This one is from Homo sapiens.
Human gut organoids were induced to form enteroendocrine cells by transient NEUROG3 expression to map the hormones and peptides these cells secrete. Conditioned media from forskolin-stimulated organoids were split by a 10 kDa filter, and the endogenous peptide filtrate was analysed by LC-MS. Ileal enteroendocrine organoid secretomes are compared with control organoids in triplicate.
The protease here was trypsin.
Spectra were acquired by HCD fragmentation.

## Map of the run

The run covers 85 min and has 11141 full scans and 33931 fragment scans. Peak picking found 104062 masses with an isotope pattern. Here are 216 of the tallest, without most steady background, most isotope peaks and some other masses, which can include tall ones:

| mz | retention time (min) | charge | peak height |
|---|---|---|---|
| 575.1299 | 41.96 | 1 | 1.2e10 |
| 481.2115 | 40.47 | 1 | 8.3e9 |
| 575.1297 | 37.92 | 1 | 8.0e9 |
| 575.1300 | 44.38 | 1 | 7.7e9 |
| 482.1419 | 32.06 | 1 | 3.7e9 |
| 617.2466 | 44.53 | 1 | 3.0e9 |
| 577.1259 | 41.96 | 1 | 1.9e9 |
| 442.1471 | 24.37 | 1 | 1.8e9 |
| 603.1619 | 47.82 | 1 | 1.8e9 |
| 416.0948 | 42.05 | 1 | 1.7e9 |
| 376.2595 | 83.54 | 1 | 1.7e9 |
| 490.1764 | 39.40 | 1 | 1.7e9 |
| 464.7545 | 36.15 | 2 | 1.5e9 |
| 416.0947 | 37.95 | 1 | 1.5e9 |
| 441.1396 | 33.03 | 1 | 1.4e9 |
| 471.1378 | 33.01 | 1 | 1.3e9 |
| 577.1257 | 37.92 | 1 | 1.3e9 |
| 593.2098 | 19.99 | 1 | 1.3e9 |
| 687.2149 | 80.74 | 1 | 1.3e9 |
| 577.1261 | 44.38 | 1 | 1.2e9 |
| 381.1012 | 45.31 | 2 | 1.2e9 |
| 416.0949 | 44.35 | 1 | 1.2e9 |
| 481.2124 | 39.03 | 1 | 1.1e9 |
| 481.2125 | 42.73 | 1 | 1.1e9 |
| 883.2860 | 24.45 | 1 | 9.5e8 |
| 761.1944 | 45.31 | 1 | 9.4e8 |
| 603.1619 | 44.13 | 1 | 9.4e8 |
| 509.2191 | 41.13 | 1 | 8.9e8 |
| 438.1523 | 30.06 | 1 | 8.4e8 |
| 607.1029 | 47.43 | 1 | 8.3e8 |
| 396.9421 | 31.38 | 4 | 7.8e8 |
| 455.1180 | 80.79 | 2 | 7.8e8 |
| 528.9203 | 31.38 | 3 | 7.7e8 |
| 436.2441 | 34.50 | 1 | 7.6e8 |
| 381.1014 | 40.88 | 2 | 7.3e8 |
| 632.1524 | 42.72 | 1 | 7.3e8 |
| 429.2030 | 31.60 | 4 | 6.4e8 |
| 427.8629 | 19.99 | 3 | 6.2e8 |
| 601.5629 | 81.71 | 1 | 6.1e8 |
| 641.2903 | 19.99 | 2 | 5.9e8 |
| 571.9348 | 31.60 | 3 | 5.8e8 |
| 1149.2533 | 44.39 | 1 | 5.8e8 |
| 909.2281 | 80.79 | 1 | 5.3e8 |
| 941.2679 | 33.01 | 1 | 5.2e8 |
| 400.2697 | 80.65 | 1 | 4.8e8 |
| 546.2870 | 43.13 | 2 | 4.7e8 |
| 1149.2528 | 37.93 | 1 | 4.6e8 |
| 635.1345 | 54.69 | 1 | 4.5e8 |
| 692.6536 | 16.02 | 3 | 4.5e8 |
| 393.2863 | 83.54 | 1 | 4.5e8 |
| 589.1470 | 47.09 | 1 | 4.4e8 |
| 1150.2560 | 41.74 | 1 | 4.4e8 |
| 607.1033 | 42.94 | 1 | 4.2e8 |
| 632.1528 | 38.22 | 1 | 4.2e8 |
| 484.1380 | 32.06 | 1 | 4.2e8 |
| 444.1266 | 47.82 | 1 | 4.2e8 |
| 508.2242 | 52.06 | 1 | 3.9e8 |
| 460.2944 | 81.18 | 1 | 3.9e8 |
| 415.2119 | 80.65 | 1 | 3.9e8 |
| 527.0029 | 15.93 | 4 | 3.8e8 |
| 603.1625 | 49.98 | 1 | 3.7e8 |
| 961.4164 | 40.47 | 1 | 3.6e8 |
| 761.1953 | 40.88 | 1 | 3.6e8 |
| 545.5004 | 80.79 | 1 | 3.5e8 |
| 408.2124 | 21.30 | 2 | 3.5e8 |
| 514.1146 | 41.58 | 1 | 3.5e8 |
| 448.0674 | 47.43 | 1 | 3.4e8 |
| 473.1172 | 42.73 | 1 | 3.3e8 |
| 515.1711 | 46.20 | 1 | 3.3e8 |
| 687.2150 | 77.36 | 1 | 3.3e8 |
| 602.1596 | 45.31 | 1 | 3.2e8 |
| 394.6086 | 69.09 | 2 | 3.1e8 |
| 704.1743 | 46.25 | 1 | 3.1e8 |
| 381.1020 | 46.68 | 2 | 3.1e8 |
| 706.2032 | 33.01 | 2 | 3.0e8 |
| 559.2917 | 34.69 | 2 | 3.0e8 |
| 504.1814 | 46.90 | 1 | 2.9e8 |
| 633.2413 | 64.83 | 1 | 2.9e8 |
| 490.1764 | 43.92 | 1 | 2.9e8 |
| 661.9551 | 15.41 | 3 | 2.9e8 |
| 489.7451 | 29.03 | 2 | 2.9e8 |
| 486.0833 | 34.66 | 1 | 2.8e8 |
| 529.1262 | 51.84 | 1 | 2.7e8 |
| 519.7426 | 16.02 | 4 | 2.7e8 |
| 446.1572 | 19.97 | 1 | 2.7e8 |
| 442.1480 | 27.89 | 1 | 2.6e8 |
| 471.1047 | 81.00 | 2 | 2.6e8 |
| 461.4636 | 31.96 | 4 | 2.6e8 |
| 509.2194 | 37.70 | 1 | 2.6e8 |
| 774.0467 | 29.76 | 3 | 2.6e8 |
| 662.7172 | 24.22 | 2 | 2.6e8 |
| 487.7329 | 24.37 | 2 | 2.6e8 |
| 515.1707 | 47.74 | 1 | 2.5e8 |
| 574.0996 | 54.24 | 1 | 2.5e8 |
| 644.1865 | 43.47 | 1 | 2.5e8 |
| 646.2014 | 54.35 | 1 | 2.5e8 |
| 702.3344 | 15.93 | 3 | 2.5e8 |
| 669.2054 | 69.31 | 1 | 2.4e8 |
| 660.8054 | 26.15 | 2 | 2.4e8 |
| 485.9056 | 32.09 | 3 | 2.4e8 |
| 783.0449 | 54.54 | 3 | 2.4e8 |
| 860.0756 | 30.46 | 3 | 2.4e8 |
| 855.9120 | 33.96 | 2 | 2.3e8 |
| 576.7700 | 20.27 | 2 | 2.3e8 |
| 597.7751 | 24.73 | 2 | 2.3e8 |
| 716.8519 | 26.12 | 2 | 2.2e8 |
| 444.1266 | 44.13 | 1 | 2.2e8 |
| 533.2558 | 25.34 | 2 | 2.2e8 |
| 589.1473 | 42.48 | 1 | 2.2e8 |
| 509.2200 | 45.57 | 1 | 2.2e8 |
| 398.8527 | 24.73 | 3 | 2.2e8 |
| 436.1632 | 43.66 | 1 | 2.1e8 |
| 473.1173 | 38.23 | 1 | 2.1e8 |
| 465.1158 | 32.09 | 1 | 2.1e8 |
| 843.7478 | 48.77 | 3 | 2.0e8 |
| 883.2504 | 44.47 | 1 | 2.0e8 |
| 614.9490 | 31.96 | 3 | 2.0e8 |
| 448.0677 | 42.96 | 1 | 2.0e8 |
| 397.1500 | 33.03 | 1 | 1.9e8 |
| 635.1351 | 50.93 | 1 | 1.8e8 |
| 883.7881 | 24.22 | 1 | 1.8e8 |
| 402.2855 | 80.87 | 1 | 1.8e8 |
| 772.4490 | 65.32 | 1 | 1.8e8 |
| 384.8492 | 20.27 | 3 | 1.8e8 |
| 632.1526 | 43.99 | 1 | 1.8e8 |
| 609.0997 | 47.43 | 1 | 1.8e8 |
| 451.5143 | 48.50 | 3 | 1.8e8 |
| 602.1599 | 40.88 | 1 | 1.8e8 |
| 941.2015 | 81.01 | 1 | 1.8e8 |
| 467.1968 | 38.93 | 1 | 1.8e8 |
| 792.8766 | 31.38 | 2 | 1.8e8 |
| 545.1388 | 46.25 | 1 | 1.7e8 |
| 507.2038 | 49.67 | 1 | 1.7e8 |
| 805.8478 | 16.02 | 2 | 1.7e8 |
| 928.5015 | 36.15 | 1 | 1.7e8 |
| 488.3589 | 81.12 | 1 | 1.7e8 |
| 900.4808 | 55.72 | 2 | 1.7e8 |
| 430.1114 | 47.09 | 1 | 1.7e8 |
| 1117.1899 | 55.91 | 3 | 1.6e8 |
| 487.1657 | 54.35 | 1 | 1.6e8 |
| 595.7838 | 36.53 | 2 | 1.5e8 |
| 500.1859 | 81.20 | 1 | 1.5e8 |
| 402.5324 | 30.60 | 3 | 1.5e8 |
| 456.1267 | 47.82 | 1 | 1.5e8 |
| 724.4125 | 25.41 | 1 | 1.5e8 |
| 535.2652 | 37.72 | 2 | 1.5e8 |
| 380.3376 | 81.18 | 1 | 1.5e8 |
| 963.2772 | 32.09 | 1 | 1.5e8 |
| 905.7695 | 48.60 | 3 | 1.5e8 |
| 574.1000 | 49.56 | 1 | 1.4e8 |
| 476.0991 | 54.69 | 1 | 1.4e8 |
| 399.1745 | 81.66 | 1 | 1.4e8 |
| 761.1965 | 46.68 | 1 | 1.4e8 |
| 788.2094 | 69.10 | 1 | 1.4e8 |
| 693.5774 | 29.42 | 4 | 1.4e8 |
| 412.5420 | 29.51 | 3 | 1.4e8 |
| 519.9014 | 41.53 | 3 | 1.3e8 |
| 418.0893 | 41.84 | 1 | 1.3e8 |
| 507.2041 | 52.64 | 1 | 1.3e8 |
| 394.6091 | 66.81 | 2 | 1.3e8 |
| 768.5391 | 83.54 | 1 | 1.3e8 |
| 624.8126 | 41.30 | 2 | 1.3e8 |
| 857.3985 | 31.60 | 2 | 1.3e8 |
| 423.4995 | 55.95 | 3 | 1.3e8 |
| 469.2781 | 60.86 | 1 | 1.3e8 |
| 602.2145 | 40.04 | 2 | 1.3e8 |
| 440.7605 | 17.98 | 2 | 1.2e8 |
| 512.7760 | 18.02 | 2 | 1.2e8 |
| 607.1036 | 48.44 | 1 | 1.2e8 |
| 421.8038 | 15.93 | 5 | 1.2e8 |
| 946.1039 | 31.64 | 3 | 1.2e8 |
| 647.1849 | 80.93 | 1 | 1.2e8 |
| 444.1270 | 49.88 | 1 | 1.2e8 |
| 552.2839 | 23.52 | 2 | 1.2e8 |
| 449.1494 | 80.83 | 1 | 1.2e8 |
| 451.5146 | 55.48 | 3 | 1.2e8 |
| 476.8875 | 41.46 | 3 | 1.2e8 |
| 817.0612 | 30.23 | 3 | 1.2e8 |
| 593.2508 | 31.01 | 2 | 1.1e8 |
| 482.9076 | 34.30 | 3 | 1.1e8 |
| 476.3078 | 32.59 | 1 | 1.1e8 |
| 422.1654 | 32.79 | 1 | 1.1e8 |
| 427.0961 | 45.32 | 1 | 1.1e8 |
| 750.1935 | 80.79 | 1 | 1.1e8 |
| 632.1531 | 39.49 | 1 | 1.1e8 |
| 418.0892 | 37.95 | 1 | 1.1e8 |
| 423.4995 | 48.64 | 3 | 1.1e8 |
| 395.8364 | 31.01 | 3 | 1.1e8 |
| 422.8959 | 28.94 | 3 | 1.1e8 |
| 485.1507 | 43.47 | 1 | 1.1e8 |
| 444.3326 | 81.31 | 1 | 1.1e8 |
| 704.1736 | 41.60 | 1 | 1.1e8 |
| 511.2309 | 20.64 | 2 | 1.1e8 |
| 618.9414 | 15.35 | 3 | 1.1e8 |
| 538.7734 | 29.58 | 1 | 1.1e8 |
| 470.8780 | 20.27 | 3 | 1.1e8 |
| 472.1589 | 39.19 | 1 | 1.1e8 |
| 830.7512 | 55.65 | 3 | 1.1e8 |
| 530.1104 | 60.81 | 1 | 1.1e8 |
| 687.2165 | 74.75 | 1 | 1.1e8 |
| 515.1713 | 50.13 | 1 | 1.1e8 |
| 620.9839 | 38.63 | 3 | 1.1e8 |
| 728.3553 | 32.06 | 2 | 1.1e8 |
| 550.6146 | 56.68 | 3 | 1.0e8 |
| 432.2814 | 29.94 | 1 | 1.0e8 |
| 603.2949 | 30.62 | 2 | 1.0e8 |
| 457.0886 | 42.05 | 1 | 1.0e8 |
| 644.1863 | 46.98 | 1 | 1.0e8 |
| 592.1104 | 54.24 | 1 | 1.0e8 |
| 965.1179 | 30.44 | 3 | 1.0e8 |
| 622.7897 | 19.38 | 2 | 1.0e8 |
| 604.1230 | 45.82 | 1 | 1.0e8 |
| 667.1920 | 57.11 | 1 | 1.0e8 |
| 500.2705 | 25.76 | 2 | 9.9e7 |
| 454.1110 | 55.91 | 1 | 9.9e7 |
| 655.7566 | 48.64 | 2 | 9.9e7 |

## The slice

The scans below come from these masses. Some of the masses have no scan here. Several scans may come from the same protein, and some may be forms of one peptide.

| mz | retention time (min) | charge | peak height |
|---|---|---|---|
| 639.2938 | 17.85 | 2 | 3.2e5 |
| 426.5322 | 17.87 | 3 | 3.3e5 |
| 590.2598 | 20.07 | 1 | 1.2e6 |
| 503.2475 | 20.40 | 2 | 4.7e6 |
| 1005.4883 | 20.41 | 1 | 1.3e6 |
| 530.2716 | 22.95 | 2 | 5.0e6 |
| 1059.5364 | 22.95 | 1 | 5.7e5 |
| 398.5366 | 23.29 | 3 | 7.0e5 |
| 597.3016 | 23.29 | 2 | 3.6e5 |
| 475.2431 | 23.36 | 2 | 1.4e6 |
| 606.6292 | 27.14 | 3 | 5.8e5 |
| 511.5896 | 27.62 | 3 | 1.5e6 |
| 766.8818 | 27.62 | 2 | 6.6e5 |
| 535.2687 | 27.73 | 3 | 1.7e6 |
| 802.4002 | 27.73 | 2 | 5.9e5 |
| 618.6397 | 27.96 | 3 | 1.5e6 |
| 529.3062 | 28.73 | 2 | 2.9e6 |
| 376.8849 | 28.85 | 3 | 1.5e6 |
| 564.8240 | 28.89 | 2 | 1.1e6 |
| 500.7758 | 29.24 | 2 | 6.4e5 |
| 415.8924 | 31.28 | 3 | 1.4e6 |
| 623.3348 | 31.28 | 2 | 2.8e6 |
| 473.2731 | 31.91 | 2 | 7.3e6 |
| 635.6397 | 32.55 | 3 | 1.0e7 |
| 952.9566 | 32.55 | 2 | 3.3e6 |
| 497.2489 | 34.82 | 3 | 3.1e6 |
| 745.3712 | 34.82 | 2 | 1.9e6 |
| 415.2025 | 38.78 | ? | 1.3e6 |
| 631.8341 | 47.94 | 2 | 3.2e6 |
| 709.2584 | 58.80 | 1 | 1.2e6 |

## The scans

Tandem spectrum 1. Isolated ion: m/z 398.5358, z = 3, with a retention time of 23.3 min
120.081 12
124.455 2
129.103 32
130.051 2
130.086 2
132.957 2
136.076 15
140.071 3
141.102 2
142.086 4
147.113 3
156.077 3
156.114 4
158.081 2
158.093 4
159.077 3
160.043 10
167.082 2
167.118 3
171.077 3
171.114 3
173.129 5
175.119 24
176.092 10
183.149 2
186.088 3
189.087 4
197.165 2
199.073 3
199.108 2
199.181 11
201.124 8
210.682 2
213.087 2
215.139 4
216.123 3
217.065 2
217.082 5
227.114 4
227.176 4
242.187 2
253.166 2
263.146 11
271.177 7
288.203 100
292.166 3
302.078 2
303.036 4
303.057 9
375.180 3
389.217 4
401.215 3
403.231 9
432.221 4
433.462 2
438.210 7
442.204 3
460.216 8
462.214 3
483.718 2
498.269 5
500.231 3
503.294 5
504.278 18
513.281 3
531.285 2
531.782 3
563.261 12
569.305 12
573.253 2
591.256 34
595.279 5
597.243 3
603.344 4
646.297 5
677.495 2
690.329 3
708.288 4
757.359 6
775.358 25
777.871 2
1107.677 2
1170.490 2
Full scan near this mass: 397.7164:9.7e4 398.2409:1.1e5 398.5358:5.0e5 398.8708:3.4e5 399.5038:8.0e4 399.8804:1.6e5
Possible peptides:
1) MSRSEVTDLR (prob. 99%)
Fragment ions: 288.203 (y2), 591.256 (b5), 175.119 (y1), 504.278 (y4), 563.261 (a5), 403.231 (y3), 460.216 (internal SRSE), 271.177 (y2-NH3), 603.344 (y5), 158.093 (y1-NH3), 375.180 (b3), 531.782 (y9++), 690.329 (b6), 462.214 (b4)

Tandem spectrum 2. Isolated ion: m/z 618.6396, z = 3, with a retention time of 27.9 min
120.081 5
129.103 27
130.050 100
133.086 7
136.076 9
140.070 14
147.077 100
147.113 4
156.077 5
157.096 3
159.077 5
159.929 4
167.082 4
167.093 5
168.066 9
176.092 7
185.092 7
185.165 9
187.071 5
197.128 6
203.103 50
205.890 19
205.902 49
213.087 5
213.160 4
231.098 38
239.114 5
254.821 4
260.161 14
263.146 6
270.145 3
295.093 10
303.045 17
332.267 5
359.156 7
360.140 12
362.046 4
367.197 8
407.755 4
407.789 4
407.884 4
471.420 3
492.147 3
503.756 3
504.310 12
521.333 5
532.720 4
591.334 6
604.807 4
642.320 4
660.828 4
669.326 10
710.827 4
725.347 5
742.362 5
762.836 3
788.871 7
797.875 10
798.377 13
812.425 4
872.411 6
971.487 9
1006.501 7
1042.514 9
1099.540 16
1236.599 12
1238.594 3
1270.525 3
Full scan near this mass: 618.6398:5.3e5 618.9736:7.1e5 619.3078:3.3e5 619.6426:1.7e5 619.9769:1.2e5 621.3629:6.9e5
Possible peptides:
1) TEELNREVAGHTEQLQ (prob. 99%)
Fragment ions: 147.077 (y1), 130.050 (y1-NH3), 203.103 (a2), 231.098 (b2), 1099.540 (b10), 260.161 (y2), 798.377 (b14++ 13C), 1236.599 (b11), 360.140 (b3), 669.326 (b12++), 797.875 (b14++), 1042.514 (b9), 971.487 (b8), 359.156 (internal TEQ), 788.871 (b14-H2O++), 872.411 (b7), 213.087 (b2-H2O), 239.114 (internal HT)

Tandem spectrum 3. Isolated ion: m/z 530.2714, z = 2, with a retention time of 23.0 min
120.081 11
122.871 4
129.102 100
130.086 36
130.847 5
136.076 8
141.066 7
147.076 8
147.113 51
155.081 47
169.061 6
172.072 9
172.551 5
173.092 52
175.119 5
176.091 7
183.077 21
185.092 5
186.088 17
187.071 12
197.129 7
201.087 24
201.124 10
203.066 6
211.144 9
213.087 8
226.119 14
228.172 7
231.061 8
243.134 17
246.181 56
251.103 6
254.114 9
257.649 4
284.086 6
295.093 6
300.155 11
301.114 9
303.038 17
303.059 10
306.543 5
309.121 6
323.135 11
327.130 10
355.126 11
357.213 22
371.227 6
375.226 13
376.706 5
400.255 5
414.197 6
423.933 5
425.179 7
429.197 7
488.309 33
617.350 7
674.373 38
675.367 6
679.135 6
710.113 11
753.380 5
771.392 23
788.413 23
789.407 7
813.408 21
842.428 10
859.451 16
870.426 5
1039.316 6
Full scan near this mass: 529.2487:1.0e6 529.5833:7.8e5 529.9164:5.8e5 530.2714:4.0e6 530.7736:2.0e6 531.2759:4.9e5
Possible peptides:
1) EAANGELEVK (prob. 99%)
Fragment ions: 129.102 (y1-H2O), 246.181 (y2), 173.092 (a2), 147.113 (y1), 674.373 (y6), 130.086 (y1-NH3), 488.309 (y4), 201.087 (b2), 771.392 (y7-NH3), 788.413 (y7), 357.213 (y3-H2O), 183.077 (b2-H2O), 243.134 (internal EL), 186.088 (internal AN), 859.451 (y8), 375.226 (y3), 187.071 (internal GE), 300.155 (internal GEL), 842.428 (y8-NH3), 172.072 (internal NG), 301.114 (internal NGE), 254.114 (b3-H2O), 425.179 (b5-H2O), 617.350 (y5), 429.197 (internal GELE), 228.172 (y2-H2O), 169.061 (internal GE-H2O), 414.197 (internal NGEL)

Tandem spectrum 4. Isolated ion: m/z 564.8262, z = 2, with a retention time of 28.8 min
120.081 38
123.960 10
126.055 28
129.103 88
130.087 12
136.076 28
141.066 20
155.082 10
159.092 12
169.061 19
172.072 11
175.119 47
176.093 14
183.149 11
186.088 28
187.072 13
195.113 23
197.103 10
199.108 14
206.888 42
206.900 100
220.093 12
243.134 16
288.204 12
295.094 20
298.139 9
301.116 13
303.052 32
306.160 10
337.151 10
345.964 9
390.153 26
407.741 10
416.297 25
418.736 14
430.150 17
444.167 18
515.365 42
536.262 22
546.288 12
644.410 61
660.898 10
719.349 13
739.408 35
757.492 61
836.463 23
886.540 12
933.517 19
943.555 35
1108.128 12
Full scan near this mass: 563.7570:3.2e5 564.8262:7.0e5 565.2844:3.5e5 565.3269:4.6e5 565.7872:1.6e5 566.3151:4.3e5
Possible peptides:
1) ANGELEVKIR (prob. 99%)
Fragment ions: 644.410 (y5), 757.492 (y6), 175.119 (y1), 515.365 (y4), 943.555 (y8), 186.088 (b2), 416.297 (y3), 169.061 (b2-NH3), 301.116 (internal NGE), 288.204 (y2), 886.540 (y7)

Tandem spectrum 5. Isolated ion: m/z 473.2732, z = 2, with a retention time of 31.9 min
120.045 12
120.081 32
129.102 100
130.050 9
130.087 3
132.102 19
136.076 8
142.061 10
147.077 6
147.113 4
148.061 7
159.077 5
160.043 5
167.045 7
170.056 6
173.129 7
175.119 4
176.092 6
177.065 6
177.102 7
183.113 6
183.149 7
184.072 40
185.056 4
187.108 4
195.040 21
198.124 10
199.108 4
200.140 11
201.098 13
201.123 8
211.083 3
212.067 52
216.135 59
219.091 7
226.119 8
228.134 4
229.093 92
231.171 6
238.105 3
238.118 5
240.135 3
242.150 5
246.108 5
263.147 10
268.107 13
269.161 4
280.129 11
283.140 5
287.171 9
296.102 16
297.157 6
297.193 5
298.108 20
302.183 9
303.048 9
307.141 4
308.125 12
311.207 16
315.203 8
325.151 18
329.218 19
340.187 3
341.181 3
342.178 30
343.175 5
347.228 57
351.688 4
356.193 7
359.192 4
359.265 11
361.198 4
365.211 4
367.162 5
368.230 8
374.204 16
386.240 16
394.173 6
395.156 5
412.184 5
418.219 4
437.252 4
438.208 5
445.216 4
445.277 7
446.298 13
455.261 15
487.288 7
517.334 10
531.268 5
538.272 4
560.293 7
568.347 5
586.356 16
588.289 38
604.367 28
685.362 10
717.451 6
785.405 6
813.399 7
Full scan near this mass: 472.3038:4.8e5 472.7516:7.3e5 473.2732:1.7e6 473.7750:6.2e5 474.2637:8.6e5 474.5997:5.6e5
Possible peptides:
1) NNLSASKVL (prob. 99%)
Fragment ions: 229.093 (b2), 212.067 (b2-NH3), 342.178 (b3), 604.367 (y6), 132.102 (y1), 325.151 (b3-NH3), 374.204 (internal SASK), 386.240 (internal ASKV), 586.356 (y6-H2O), 201.098 (a2), 446.298 (y4), 359.265 (y3), 517.334 (y5), 287.171 (internal ASK), 315.203 (internal SKV), 231.171 (y2), 717.451 (y7), 412.184 (b4-NH3), 297.193 (internal SKV-H2O), 246.108 (internal SAS), 359.192 (internal LSAS), 269.161 (internal ASK-H2O), 211.083 (b2-H2O)

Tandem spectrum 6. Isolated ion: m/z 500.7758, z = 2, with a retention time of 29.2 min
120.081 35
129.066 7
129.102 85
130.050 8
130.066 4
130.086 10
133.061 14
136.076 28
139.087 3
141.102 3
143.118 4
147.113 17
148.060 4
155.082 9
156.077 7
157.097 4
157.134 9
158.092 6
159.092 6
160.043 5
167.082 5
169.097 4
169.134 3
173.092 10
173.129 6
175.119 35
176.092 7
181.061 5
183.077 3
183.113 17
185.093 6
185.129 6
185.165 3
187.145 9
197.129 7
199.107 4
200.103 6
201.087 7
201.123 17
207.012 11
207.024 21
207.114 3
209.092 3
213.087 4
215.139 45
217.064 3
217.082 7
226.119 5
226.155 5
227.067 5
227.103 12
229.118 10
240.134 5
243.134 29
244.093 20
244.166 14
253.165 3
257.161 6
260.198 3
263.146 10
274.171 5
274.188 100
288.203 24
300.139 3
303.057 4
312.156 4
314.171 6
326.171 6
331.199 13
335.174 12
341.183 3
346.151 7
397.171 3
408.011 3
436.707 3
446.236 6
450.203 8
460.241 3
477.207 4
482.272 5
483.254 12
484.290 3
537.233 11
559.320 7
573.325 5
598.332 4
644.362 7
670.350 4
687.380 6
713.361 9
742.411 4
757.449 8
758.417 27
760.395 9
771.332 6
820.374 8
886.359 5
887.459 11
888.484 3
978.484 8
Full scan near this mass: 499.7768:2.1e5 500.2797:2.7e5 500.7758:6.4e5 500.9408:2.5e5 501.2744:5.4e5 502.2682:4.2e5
Possible peptides:
1) IEAQLGDVR (prob. 99%)
Fragment ions: 274.188 (y2), 215.139 (a2), 175.119 (y1), 243.134 (b2), 758.417 (y7), 887.459 (y8), 559.320 (y5), 446.236 (y4), 257.161 (y2-NH3), 158.092 (y1-NH3), 687.380 (y6), 314.171 (b3), 670.350 (y6-NH3)

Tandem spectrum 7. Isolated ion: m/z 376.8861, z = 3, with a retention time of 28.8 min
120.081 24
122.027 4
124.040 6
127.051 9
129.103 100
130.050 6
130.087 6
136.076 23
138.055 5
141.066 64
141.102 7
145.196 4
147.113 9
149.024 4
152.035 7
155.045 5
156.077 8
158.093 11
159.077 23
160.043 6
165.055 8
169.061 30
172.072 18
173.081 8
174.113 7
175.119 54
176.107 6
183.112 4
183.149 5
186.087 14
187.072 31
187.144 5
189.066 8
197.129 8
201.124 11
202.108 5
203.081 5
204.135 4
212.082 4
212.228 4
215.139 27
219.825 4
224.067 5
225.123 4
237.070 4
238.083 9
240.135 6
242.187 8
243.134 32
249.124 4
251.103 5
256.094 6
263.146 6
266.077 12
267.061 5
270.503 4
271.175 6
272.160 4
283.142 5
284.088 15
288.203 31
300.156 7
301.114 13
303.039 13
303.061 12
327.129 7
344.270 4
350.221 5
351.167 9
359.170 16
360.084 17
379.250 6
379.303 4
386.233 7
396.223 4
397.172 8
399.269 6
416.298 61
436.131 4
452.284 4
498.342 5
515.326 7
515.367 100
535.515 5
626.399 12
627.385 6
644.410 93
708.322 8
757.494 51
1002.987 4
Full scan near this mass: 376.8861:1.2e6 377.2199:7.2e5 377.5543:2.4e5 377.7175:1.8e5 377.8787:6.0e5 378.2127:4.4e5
The same neutral mass as scan 4, at another charge and at about the same time. The peaks in common include scan 4's b2, y1, y2, y3, y4, y5 and y6.
Possible peptides:
1) ANGELEVKIR (prob. 99%)
Fragment ions: 515.367 (y4), 644.410 (y5), 416.298 (y3), 175.119 (y1), 757.494 (y6), 288.203 (y2), 169.061 (b2-NH3), 186.087 (b2), 301.114 (internal NGE), 626.399 (y5-H2O), 158.093 (a2), 300.156 (internal GEL), 399.269 (y3-NH3), 627.385 (y5-NH3), 271.175 (y2-NH3), 379.250 (y6++), 498.342 (y4-NH3)

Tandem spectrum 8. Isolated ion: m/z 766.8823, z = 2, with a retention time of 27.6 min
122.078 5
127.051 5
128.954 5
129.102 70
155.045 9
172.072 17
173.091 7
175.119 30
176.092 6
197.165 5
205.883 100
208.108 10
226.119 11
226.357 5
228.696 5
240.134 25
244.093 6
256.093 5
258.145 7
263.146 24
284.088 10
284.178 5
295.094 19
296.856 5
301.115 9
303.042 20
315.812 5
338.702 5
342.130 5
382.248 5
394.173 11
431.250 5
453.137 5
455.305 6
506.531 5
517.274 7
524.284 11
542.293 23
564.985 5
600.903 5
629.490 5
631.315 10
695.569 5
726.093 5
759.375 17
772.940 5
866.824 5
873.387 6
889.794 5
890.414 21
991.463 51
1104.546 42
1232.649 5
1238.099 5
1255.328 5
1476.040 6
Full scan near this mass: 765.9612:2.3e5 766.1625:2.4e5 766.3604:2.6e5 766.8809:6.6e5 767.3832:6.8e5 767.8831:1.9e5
Possible peptides:
1) GNEKLTMQNLNDR (prob. 90%)
2) GNEKITMQNLNDR (prob. 10%)
The I/L forms fit the peaks equally well.
Fragment ions for the leading candidate: 991.463 (y8), 1104.546 (y9), 175.119 (y1), 542.293 (b5), 890.414 (y7), 172.072 (b2), 759.375 (y6), 524.284 (b5-H2O), 631.315 (y5), 284.088 (b3-NH3), 301.115 (b3), 155.045 (b2-NH3), 517.274 (y4), 873.387 (y7-NH3), 1232.649 (y10)

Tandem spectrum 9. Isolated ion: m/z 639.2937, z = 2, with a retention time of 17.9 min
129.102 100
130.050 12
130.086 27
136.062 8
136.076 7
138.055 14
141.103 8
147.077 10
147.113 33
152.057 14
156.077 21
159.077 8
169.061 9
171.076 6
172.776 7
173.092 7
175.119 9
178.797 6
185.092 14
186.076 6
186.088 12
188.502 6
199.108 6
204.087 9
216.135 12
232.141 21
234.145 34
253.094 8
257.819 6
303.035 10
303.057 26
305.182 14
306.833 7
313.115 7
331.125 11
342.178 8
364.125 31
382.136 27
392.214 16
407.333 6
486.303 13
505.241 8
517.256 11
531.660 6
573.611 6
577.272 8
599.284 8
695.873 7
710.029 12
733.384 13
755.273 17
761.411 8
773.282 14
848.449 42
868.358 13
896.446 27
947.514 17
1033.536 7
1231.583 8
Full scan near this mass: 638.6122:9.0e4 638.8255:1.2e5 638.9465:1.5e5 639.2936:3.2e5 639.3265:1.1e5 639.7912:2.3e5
Possible peptides:
1) EDHYNNLSASK (prob. 99%)
Fragment ions: 129.102 (y1-H2O), 234.145 (y2), 147.113 (y1), 364.125 (b3-H2O), 382.136 (b3), 896.446 (y8), 130.086 (y1-NH3), 755.273 (b6-H2O), 392.214 (y4), 773.282 (b6), 305.182 (y3), 868.358 (b7-H2O), 733.384 (y7), 216.135 (y2-H2O), 517.256 (y9++), 342.178 (internal NNL), 505.241 (internal YNNL), 136.076 (imm. Y)

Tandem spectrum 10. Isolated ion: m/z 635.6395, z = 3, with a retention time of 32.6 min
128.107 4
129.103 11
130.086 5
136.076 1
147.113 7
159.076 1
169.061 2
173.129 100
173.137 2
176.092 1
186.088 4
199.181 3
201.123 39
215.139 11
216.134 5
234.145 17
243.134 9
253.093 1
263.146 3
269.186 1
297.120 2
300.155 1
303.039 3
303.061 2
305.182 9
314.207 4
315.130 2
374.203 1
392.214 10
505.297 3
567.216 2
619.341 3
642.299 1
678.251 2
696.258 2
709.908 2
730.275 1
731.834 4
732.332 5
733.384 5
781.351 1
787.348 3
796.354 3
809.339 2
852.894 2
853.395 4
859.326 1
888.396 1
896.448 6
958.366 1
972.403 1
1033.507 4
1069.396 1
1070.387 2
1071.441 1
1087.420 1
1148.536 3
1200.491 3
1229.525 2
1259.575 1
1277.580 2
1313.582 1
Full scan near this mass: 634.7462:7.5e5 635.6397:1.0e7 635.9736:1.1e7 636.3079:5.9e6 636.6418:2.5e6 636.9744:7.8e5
Compared with scan 9, the neutral mass is about 627.32 Da heavier. Shared peaks include that scan's y1, y2, y3, y4, y7 and y8.
Possible peptides:
1) SLLEGQEDHYNNLSASK (prob. 99%)
Fragment ions: 173.129 (a2), 201.123 (b2), 234.145 (y2), 215.139 (internal LE-CO), 129.103 (y1-H2O), 392.214 (y4), 305.182 (y3), 243.134 (internal LE), 147.113 (y1), 896.448 (y8), 216.134 (y2-H2O), 130.086 (y1-NH3), 732.332 (y13++ 13C), 733.384 (y7), 731.834 (y13++), 1033.507 (y9), 186.088 (internal GQ), 314.207 (b3), 619.341 (y6), 787.348 (y14-H2O++), 1148.536 (y10), 505.297 (y5), 796.354 (y14++), 315.130 (internal EGQ), 297.120 (internal EGQ-H2O), 1277.580 (y11), 852.894 (y15++), 136.076 (imm. Y), 374.203 (y4-H2O), 159.076 (internal SA), 300.155 (internal LEG), 253.093 (internal DH), 1259.575 (y11-H2O)

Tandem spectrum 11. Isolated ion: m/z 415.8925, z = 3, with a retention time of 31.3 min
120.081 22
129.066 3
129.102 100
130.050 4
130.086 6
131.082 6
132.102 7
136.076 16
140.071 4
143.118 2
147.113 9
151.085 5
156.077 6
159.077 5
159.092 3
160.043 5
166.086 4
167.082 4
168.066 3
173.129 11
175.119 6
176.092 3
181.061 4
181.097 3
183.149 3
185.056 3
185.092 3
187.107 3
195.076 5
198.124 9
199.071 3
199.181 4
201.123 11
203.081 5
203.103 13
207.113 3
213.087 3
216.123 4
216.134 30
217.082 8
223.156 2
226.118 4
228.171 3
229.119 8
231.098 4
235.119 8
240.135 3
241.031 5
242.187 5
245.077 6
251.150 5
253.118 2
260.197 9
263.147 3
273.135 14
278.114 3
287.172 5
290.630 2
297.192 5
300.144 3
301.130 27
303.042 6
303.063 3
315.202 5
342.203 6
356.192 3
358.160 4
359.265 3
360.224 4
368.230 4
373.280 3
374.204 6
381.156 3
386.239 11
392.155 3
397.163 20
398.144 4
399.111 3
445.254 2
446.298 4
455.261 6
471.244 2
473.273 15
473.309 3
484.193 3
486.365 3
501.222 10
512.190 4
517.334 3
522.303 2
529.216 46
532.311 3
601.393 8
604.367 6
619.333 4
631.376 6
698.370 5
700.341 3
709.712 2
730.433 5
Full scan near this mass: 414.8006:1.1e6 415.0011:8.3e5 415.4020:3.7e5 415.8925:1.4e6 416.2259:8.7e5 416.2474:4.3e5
Compared with scan 5, the neutral mass is about 300.12 Da heavier. Shared peaks include scan 5's y1, y3, y4, y5 and y6. Moved by the same mass: scan 5's b2 to 529.216 (b4 here).
Possible peptides:
1) HYNNLSASKVL (prob. 98%)
Fragment ions: 529.216 (b4), 301.130 (b2), 397.163 (b3-H2O), 136.076 (imm. Y), 473.273 (y9++), 273.135 (a2), 386.239 (internal ASKV), 501.222 (a4), 132.102 (y1), 604.367 (y6), 374.204 (internal SASK), 287.172 (internal ASK), 315.202 (internal SKV), 297.192 (internal SKV-H2O), 398.144 (b3-NH3), 512.190 (b4-NH3), 446.298 (y4), 359.265 (y3), 517.334 (y5), 392.155 (internal YNN)

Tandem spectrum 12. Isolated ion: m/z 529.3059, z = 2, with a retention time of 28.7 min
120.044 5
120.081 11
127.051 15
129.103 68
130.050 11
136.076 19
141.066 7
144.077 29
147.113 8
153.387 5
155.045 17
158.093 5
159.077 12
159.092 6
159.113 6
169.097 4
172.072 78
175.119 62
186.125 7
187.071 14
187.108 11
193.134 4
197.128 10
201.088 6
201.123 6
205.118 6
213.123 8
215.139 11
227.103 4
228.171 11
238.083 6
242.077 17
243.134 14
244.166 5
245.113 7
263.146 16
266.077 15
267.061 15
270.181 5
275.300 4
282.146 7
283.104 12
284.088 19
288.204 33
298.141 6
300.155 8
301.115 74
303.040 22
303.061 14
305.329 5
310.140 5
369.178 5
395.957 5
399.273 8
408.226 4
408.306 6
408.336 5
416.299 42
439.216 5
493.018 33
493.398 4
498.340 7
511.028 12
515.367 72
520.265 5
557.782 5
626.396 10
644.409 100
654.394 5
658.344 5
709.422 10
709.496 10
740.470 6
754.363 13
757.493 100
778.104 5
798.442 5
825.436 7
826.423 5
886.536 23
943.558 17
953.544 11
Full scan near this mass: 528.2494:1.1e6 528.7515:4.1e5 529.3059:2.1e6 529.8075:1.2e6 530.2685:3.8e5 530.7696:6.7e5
Compared with scan 7, the neutral mass is about 71.04 Da lighter. The peaks in common include that scan's y1, y2, y3, y4, y5 and y6.
Possible peptides:
1) NGELEVKIR (prob. 99%)
Fragment ions: 757.493 (y6), 644.409 (y5), 172.072 (b2), 301.115 (b3), 515.367 (y4), 175.119 (y1), 416.299 (y3), 288.204 (y2), 144.077 (a2), 886.536 (y7), 284.088 (b3-NH3), 155.045 (b2-NH3), 943.558 (y8), 187.071 (internal GE), 243.134 (internal EL), 159.077 (internal GE-CO), 283.104 (b3-H2O), 215.139 (internal EL-CO), 228.171 (internal VK), 626.396 (y5-H2O), 399.273 (y3-NH3), 300.155 (internal GEL), 498.340 (y4-NH3), 282.146 (internal GEL-H2O), 740.470 (y6-NH3), 158.093 (y1-NH3)

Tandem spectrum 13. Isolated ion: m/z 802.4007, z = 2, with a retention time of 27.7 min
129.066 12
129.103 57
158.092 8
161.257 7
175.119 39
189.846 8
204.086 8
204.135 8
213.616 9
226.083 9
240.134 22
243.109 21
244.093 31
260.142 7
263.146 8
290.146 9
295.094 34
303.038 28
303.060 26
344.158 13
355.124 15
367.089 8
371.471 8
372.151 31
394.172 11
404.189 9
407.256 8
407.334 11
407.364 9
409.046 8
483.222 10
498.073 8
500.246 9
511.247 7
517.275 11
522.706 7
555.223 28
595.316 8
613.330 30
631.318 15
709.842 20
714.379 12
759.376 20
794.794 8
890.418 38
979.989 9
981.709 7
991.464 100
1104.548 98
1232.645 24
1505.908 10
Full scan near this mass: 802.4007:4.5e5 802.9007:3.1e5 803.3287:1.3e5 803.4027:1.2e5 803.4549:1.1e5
Against scan 8, this peptide measures about 71.04 Da heavier. Recurring here: scan 8's y1, y4, y5, y6, y7, y8, y9 and y10. Moved by the same mass: scan 8's b2 to 243.109 (b3 here), b3 to 372.151 (b4 here), b5 to 613.330 (b6 here).
Possible peptides:
1) AGNEKLTMQNLNDR (prob. 99%)
Fragment ions: 991.464 (y8), 1104.548 (y9), 175.119 (y1), 890.418 (y7), 372.151 (b4), 244.093 (internal NE), 613.330 (b6), 1232.645 (y10), 243.109 (b3), 759.376 (y6), 631.318 (y5), 355.124 (b4-NH3), 344.158 (a4), 714.379 (b7), 129.066 (b2), 517.275 (y4), 483.222 (b5-NH3), 404.189 (y3), 290.146 (y2), 226.083 (b3-NH3), 500.246 (b5), 595.316 (b6-H2O), 158.092 (y1-NH3)

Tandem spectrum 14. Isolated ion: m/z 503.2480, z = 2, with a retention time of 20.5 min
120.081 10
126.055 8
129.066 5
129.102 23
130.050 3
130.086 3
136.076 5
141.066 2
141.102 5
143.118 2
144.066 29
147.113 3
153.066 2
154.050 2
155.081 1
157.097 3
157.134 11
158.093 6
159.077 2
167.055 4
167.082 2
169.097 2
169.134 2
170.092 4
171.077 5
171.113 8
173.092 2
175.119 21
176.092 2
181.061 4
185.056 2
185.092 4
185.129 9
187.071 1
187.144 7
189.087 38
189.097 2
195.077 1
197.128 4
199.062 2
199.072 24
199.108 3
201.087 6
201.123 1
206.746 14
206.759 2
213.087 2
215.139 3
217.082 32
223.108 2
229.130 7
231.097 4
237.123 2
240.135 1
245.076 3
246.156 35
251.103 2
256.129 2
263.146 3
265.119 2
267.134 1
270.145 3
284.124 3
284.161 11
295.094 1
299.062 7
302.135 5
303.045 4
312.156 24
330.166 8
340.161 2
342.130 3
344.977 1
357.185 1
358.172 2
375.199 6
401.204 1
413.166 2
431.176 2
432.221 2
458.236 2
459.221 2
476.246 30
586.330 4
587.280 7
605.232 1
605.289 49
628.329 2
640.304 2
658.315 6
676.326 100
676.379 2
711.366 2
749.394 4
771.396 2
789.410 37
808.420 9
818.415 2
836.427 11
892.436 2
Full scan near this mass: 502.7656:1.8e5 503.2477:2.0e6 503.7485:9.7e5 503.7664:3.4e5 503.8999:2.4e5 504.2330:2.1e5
Possible peptides:
1) DTLAETEAR (prob. 99%)
Fragment ions: 676.326 (y6), 605.289 (y5), 189.087 (a2), 789.410 (y7), 246.156 (y2), 217.082 (b2), 476.246 (y4), 312.156 (b3-H2O), 199.072 (b2-H2O), 175.119 (y1), 157.134 (internal LA-CO), 185.129 (internal LA), 330.166 (b3), 187.144 (internal TL-CO), 587.280 (y5-H2O), 229.130 (y2-NH3), 375.199 (y3), 201.087 (internal AE), 658.315 (y6-H2O), 158.093 (y1-NH3), 302.135 (internal AET), 197.128 (internal TL-H2O), 231.097 (internal ET), 215.139 (internal TL), 284.124 (internal AET-H2O), 173.092 (internal AE-CO), 459.221 (y4-NH3), 213.087 (internal ET-H2O), 358.172 (y3-NH3), 771.396 (y7-H2O), 458.236 (y4-H2O), 431.176 (internal AETE), 401.204 (b4), 357.185 (y3-H2O)

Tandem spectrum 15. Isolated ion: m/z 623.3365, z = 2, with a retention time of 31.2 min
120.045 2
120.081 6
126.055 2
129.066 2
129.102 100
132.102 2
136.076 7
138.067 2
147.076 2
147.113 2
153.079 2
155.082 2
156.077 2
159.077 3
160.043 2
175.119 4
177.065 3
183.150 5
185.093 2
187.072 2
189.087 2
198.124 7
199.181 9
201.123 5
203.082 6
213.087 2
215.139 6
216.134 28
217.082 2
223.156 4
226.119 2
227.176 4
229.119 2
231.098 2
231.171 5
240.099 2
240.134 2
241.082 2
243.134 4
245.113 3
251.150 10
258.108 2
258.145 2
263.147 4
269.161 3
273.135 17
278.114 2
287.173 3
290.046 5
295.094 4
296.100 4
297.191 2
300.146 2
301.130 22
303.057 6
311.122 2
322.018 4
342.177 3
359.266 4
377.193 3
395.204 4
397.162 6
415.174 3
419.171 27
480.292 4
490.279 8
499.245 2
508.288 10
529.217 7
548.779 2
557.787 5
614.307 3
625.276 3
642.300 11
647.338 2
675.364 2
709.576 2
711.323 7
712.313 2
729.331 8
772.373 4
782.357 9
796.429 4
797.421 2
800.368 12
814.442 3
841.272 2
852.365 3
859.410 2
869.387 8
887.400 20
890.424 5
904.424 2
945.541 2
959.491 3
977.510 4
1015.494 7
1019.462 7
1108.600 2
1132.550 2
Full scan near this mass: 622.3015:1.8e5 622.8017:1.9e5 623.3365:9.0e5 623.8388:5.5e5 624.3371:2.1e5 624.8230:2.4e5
Same neutral mass as scan 11, at another charge and at about the same time. Shared peaks include scan 11's b2, b4, y1 and y3.
Possible peptides:
1) HYNNLSASKVL (prob. 99%)
Fragment ions: 301.130 (b2), 887.400 (b8), 273.135 (a2), 800.368 (b7), 642.300 (b5), 782.357 (b7-H2O), 869.387 (b8-H2O), 729.331 (b6), 136.076 (imm. Y), 529.217 (b4), 711.323 (b6-H2O), 1015.494 (b9), 397.162 (b3-H2O), 231.171 (y2), 557.787 (b10++), 359.266 (y3), 772.373 (a7), 287.173 (internal ASK), 614.307 (a5), 625.276 (b5-NH3), 342.177 (internal NNL), 415.174 (b3), 269.161 (internal ASK-H2O), 548.779 (b10-H2O++), 712.313 (b6-NH3), 945.541 (y9), 132.102 (y1), 859.410 (a8), 499.245 (b9-H2O++), 1108.600 (y10)

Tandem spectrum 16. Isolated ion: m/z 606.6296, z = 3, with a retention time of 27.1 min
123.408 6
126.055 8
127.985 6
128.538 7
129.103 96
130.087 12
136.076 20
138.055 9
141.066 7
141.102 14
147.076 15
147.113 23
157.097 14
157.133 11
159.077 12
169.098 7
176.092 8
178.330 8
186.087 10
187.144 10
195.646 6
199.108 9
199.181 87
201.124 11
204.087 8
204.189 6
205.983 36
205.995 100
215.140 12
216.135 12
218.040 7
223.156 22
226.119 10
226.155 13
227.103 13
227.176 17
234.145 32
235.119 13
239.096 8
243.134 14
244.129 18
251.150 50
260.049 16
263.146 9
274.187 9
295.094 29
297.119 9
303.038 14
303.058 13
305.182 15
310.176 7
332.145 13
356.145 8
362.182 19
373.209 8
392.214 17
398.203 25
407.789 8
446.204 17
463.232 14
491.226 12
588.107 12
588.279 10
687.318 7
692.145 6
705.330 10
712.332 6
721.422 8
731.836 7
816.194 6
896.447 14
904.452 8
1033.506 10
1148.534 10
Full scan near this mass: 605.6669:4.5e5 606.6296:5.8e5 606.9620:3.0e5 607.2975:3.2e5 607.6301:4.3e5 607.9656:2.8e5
Against scan 10, this peptide measures about 87.03 Da lighter. Recurring here: scan 10's y1, y2, y3, y4, y8, y9, y10 and y13++. Moved by the same mass: that scan's b3 to 227.176 (b2 here).
Possible peptides:
1) LLEGQEDHYNNLSASK (prob. 99%)
Fragment ions: 129.103 (y1-H2O), 199.181 (a2), 234.145 (y2), 147.113 (y1), 136.076 (imm. Y), 227.176 (b2), 392.214 (y4), 305.182 (y3), 896.447 (y8), 216.135 (y2-H2O), 130.087 (y1-NH3), 1148.534 (y10), 1033.506 (y9), 310.176 (y6++), 731.836 (y13++)

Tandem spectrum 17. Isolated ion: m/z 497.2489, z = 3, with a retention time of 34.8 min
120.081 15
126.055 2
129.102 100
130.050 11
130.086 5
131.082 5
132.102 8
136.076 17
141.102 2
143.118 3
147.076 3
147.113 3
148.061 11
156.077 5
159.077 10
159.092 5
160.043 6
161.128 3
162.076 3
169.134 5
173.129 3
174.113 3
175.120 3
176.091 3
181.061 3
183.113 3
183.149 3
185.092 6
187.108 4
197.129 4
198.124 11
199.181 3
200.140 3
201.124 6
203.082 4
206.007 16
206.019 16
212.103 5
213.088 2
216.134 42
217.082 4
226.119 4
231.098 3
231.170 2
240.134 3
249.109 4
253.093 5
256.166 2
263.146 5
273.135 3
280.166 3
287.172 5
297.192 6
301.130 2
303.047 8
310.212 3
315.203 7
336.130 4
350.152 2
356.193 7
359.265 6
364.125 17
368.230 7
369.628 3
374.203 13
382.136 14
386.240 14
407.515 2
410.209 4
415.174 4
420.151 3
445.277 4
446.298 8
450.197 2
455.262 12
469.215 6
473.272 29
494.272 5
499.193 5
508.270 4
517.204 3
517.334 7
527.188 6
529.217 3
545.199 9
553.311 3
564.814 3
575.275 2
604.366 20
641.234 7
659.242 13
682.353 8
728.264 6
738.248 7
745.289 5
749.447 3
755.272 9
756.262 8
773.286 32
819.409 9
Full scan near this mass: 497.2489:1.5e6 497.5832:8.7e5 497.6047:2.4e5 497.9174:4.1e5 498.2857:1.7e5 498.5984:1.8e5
Against scan 9, this peptide measures about 212.15 Da heavier. Recurring here: that scan's b3 and b6. Moved by the same mass: scan 9's y1 to 359.265 (y3 here), y2 to 446.298 (y4 here), y3 to 517.334 (y5 here), y4 to 604.366 (y6 here).
Possible peptides:
1) EDHYNNLSASKVL (prob. 99%)
Fragment ions: 773.286 (b6), 473.272 (y9++), 604.366 (y6), 364.125 (b3-H2O), 136.076 (imm. Y), 386.240 (internal ASKV), 382.136 (b3), 659.242 (b5), 374.203 (internal SASK), 755.272 (b6-H2O), 545.199 (b4), 446.298 (y4), 132.102 (y1), 756.262 (b6-NH3), 517.334 (y5), 315.203 (internal SKV), 641.234 (b5-H2O), 359.265 (y3), 297.192 (internal SKV-H2O), 527.188 (b4-H2O), 745.289 (a6), 287.172 (internal ASK), 217.082 (a2), 415.174 (internal HYN), 529.217 (internal HYNN), 517.204 (a4), 231.170 (y2)

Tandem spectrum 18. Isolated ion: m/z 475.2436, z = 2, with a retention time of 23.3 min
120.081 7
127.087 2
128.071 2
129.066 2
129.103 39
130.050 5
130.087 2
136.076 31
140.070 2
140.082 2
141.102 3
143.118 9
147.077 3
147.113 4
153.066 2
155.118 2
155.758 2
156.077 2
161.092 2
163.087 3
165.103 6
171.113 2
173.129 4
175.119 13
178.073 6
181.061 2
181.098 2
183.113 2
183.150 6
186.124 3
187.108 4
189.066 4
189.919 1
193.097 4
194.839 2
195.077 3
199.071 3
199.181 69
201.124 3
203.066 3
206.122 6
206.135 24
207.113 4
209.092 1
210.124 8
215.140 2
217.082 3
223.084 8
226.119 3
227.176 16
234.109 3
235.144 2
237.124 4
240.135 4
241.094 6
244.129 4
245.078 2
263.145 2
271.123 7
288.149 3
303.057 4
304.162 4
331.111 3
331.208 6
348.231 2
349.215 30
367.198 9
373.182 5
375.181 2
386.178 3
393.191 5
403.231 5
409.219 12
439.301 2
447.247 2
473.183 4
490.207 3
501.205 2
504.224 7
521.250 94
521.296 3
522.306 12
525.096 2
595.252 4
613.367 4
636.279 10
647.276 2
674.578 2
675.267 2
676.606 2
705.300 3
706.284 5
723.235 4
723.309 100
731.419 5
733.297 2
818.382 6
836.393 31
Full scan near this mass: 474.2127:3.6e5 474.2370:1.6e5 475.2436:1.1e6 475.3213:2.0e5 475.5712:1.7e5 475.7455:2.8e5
Possible peptides:
1) ILSDMRSQ (prob. 99%)
Fragment ions: 723.309 (y6), 521.250 (y4), 199.181 (a2), 836.393 (y7), 227.176 (b2), 636.279 (y5), 504.224 (y4-NH3), 818.382 (y7-H2O), 706.284 (y6-NH3), 130.050 (y1-NH3), 373.182 (y3-NH3), 173.129 (internal LS-CO), 288.149 (internal MR), 490.207 (internal SDMR), 705.300 (y6-H2O), 203.066 (internal SD), 234.109 (y2), 217.082 (y2-NH3), 201.124 (internal LS), 147.077 (y1), 129.066 (y1-H2O), 183.113 (internal LS-H2O), 375.181 (internal MRS)

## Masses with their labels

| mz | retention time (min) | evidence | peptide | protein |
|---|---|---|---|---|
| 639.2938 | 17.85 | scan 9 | EDHYNNLSASK | KRT19 (or a close relative) |
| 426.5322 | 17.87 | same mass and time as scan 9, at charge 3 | EDHYNNLSASK | KRT19 (or a close relative) |
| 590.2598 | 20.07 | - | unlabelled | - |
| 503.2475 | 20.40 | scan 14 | DTLAETEAR | KRT19 (or a close relative) |
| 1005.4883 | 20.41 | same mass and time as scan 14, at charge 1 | DTLAETEAR | KRT19 (or a close relative) |
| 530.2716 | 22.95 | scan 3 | EAANGELEVK | KRT19 (or a close relative) |
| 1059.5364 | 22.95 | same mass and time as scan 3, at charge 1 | EAANGELEVK | KRT19 (or a close relative) |
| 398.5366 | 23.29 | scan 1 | MSRSEVTDLR | KRT19 (or a close relative) |
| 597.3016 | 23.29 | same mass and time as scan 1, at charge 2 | MSRSEVTDLR | KRT19 (or a close relative) |
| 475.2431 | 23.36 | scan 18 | ILSDMRSQ | KRT19 (or a close relative) |
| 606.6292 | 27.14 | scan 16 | LLEGQEDHYNNLSASK | KRT19 (or a close relative) |
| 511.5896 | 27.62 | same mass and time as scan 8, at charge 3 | GNEKLTMQNLNDR | KRT19 (or a close relative) |
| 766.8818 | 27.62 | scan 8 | GNEKLTMQNLNDR | KRT19 (or a close relative) |
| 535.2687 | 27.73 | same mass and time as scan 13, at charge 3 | AGNEKLTMQNLNDR | KRT19 (or a close relative) |
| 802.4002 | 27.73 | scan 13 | AGNEKLTMQNLNDR | KRT19 (or a close relative) |
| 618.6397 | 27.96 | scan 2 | TEELNREVAGHTEQLQ | KRT19 (or a close relative) |
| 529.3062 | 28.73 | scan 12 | NGELEVKIR | KRT19 (or a close relative) |
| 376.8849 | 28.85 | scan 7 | ANGELEVKIR | KRT19 (or a close relative) |
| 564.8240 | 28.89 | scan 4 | ANGELEVKIR | KRT19 (or a close relative) |
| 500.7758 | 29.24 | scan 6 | IEAQLGDVR | KRT19 (or a close relative) |
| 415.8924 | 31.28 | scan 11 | HYNNLSASKVL | KRT19 (or a close relative) |
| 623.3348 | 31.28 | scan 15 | HYNNLSASKVL | KRT19 (or a close relative) |
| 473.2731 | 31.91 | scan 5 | NNLSASKVL | KRT19 (or a close relative) |
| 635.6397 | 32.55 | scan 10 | SLLEGQEDHYNNLSASK | KRT19 (or a close relative) |
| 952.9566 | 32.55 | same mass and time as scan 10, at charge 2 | SLLEGQEDHYNNLSASK | KRT19 (or a close relative) |
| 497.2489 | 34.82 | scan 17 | EDHYNNLSASKVL | KRT19 (or a close relative) |
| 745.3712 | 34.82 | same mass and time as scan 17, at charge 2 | EDHYNNLSASKVL | KRT19 (or a close relative) |
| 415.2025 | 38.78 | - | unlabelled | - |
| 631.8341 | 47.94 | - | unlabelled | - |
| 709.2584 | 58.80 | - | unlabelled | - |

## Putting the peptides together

- Scans 1, 2, 3, 4, 5, 6, 7, 8, 9, 10, 11, 12, 13, 14, 15, 16, 17 and 18: 16 peptides of Keratin, type I cytoskeletal 19 (KRT19, P08727). These scans cover residues 77-90, 102-113, 248-255, 275-300, 322-330, 345-353 and 382-400 of its 400 residues. 1 of the peptides could also come from a close relative.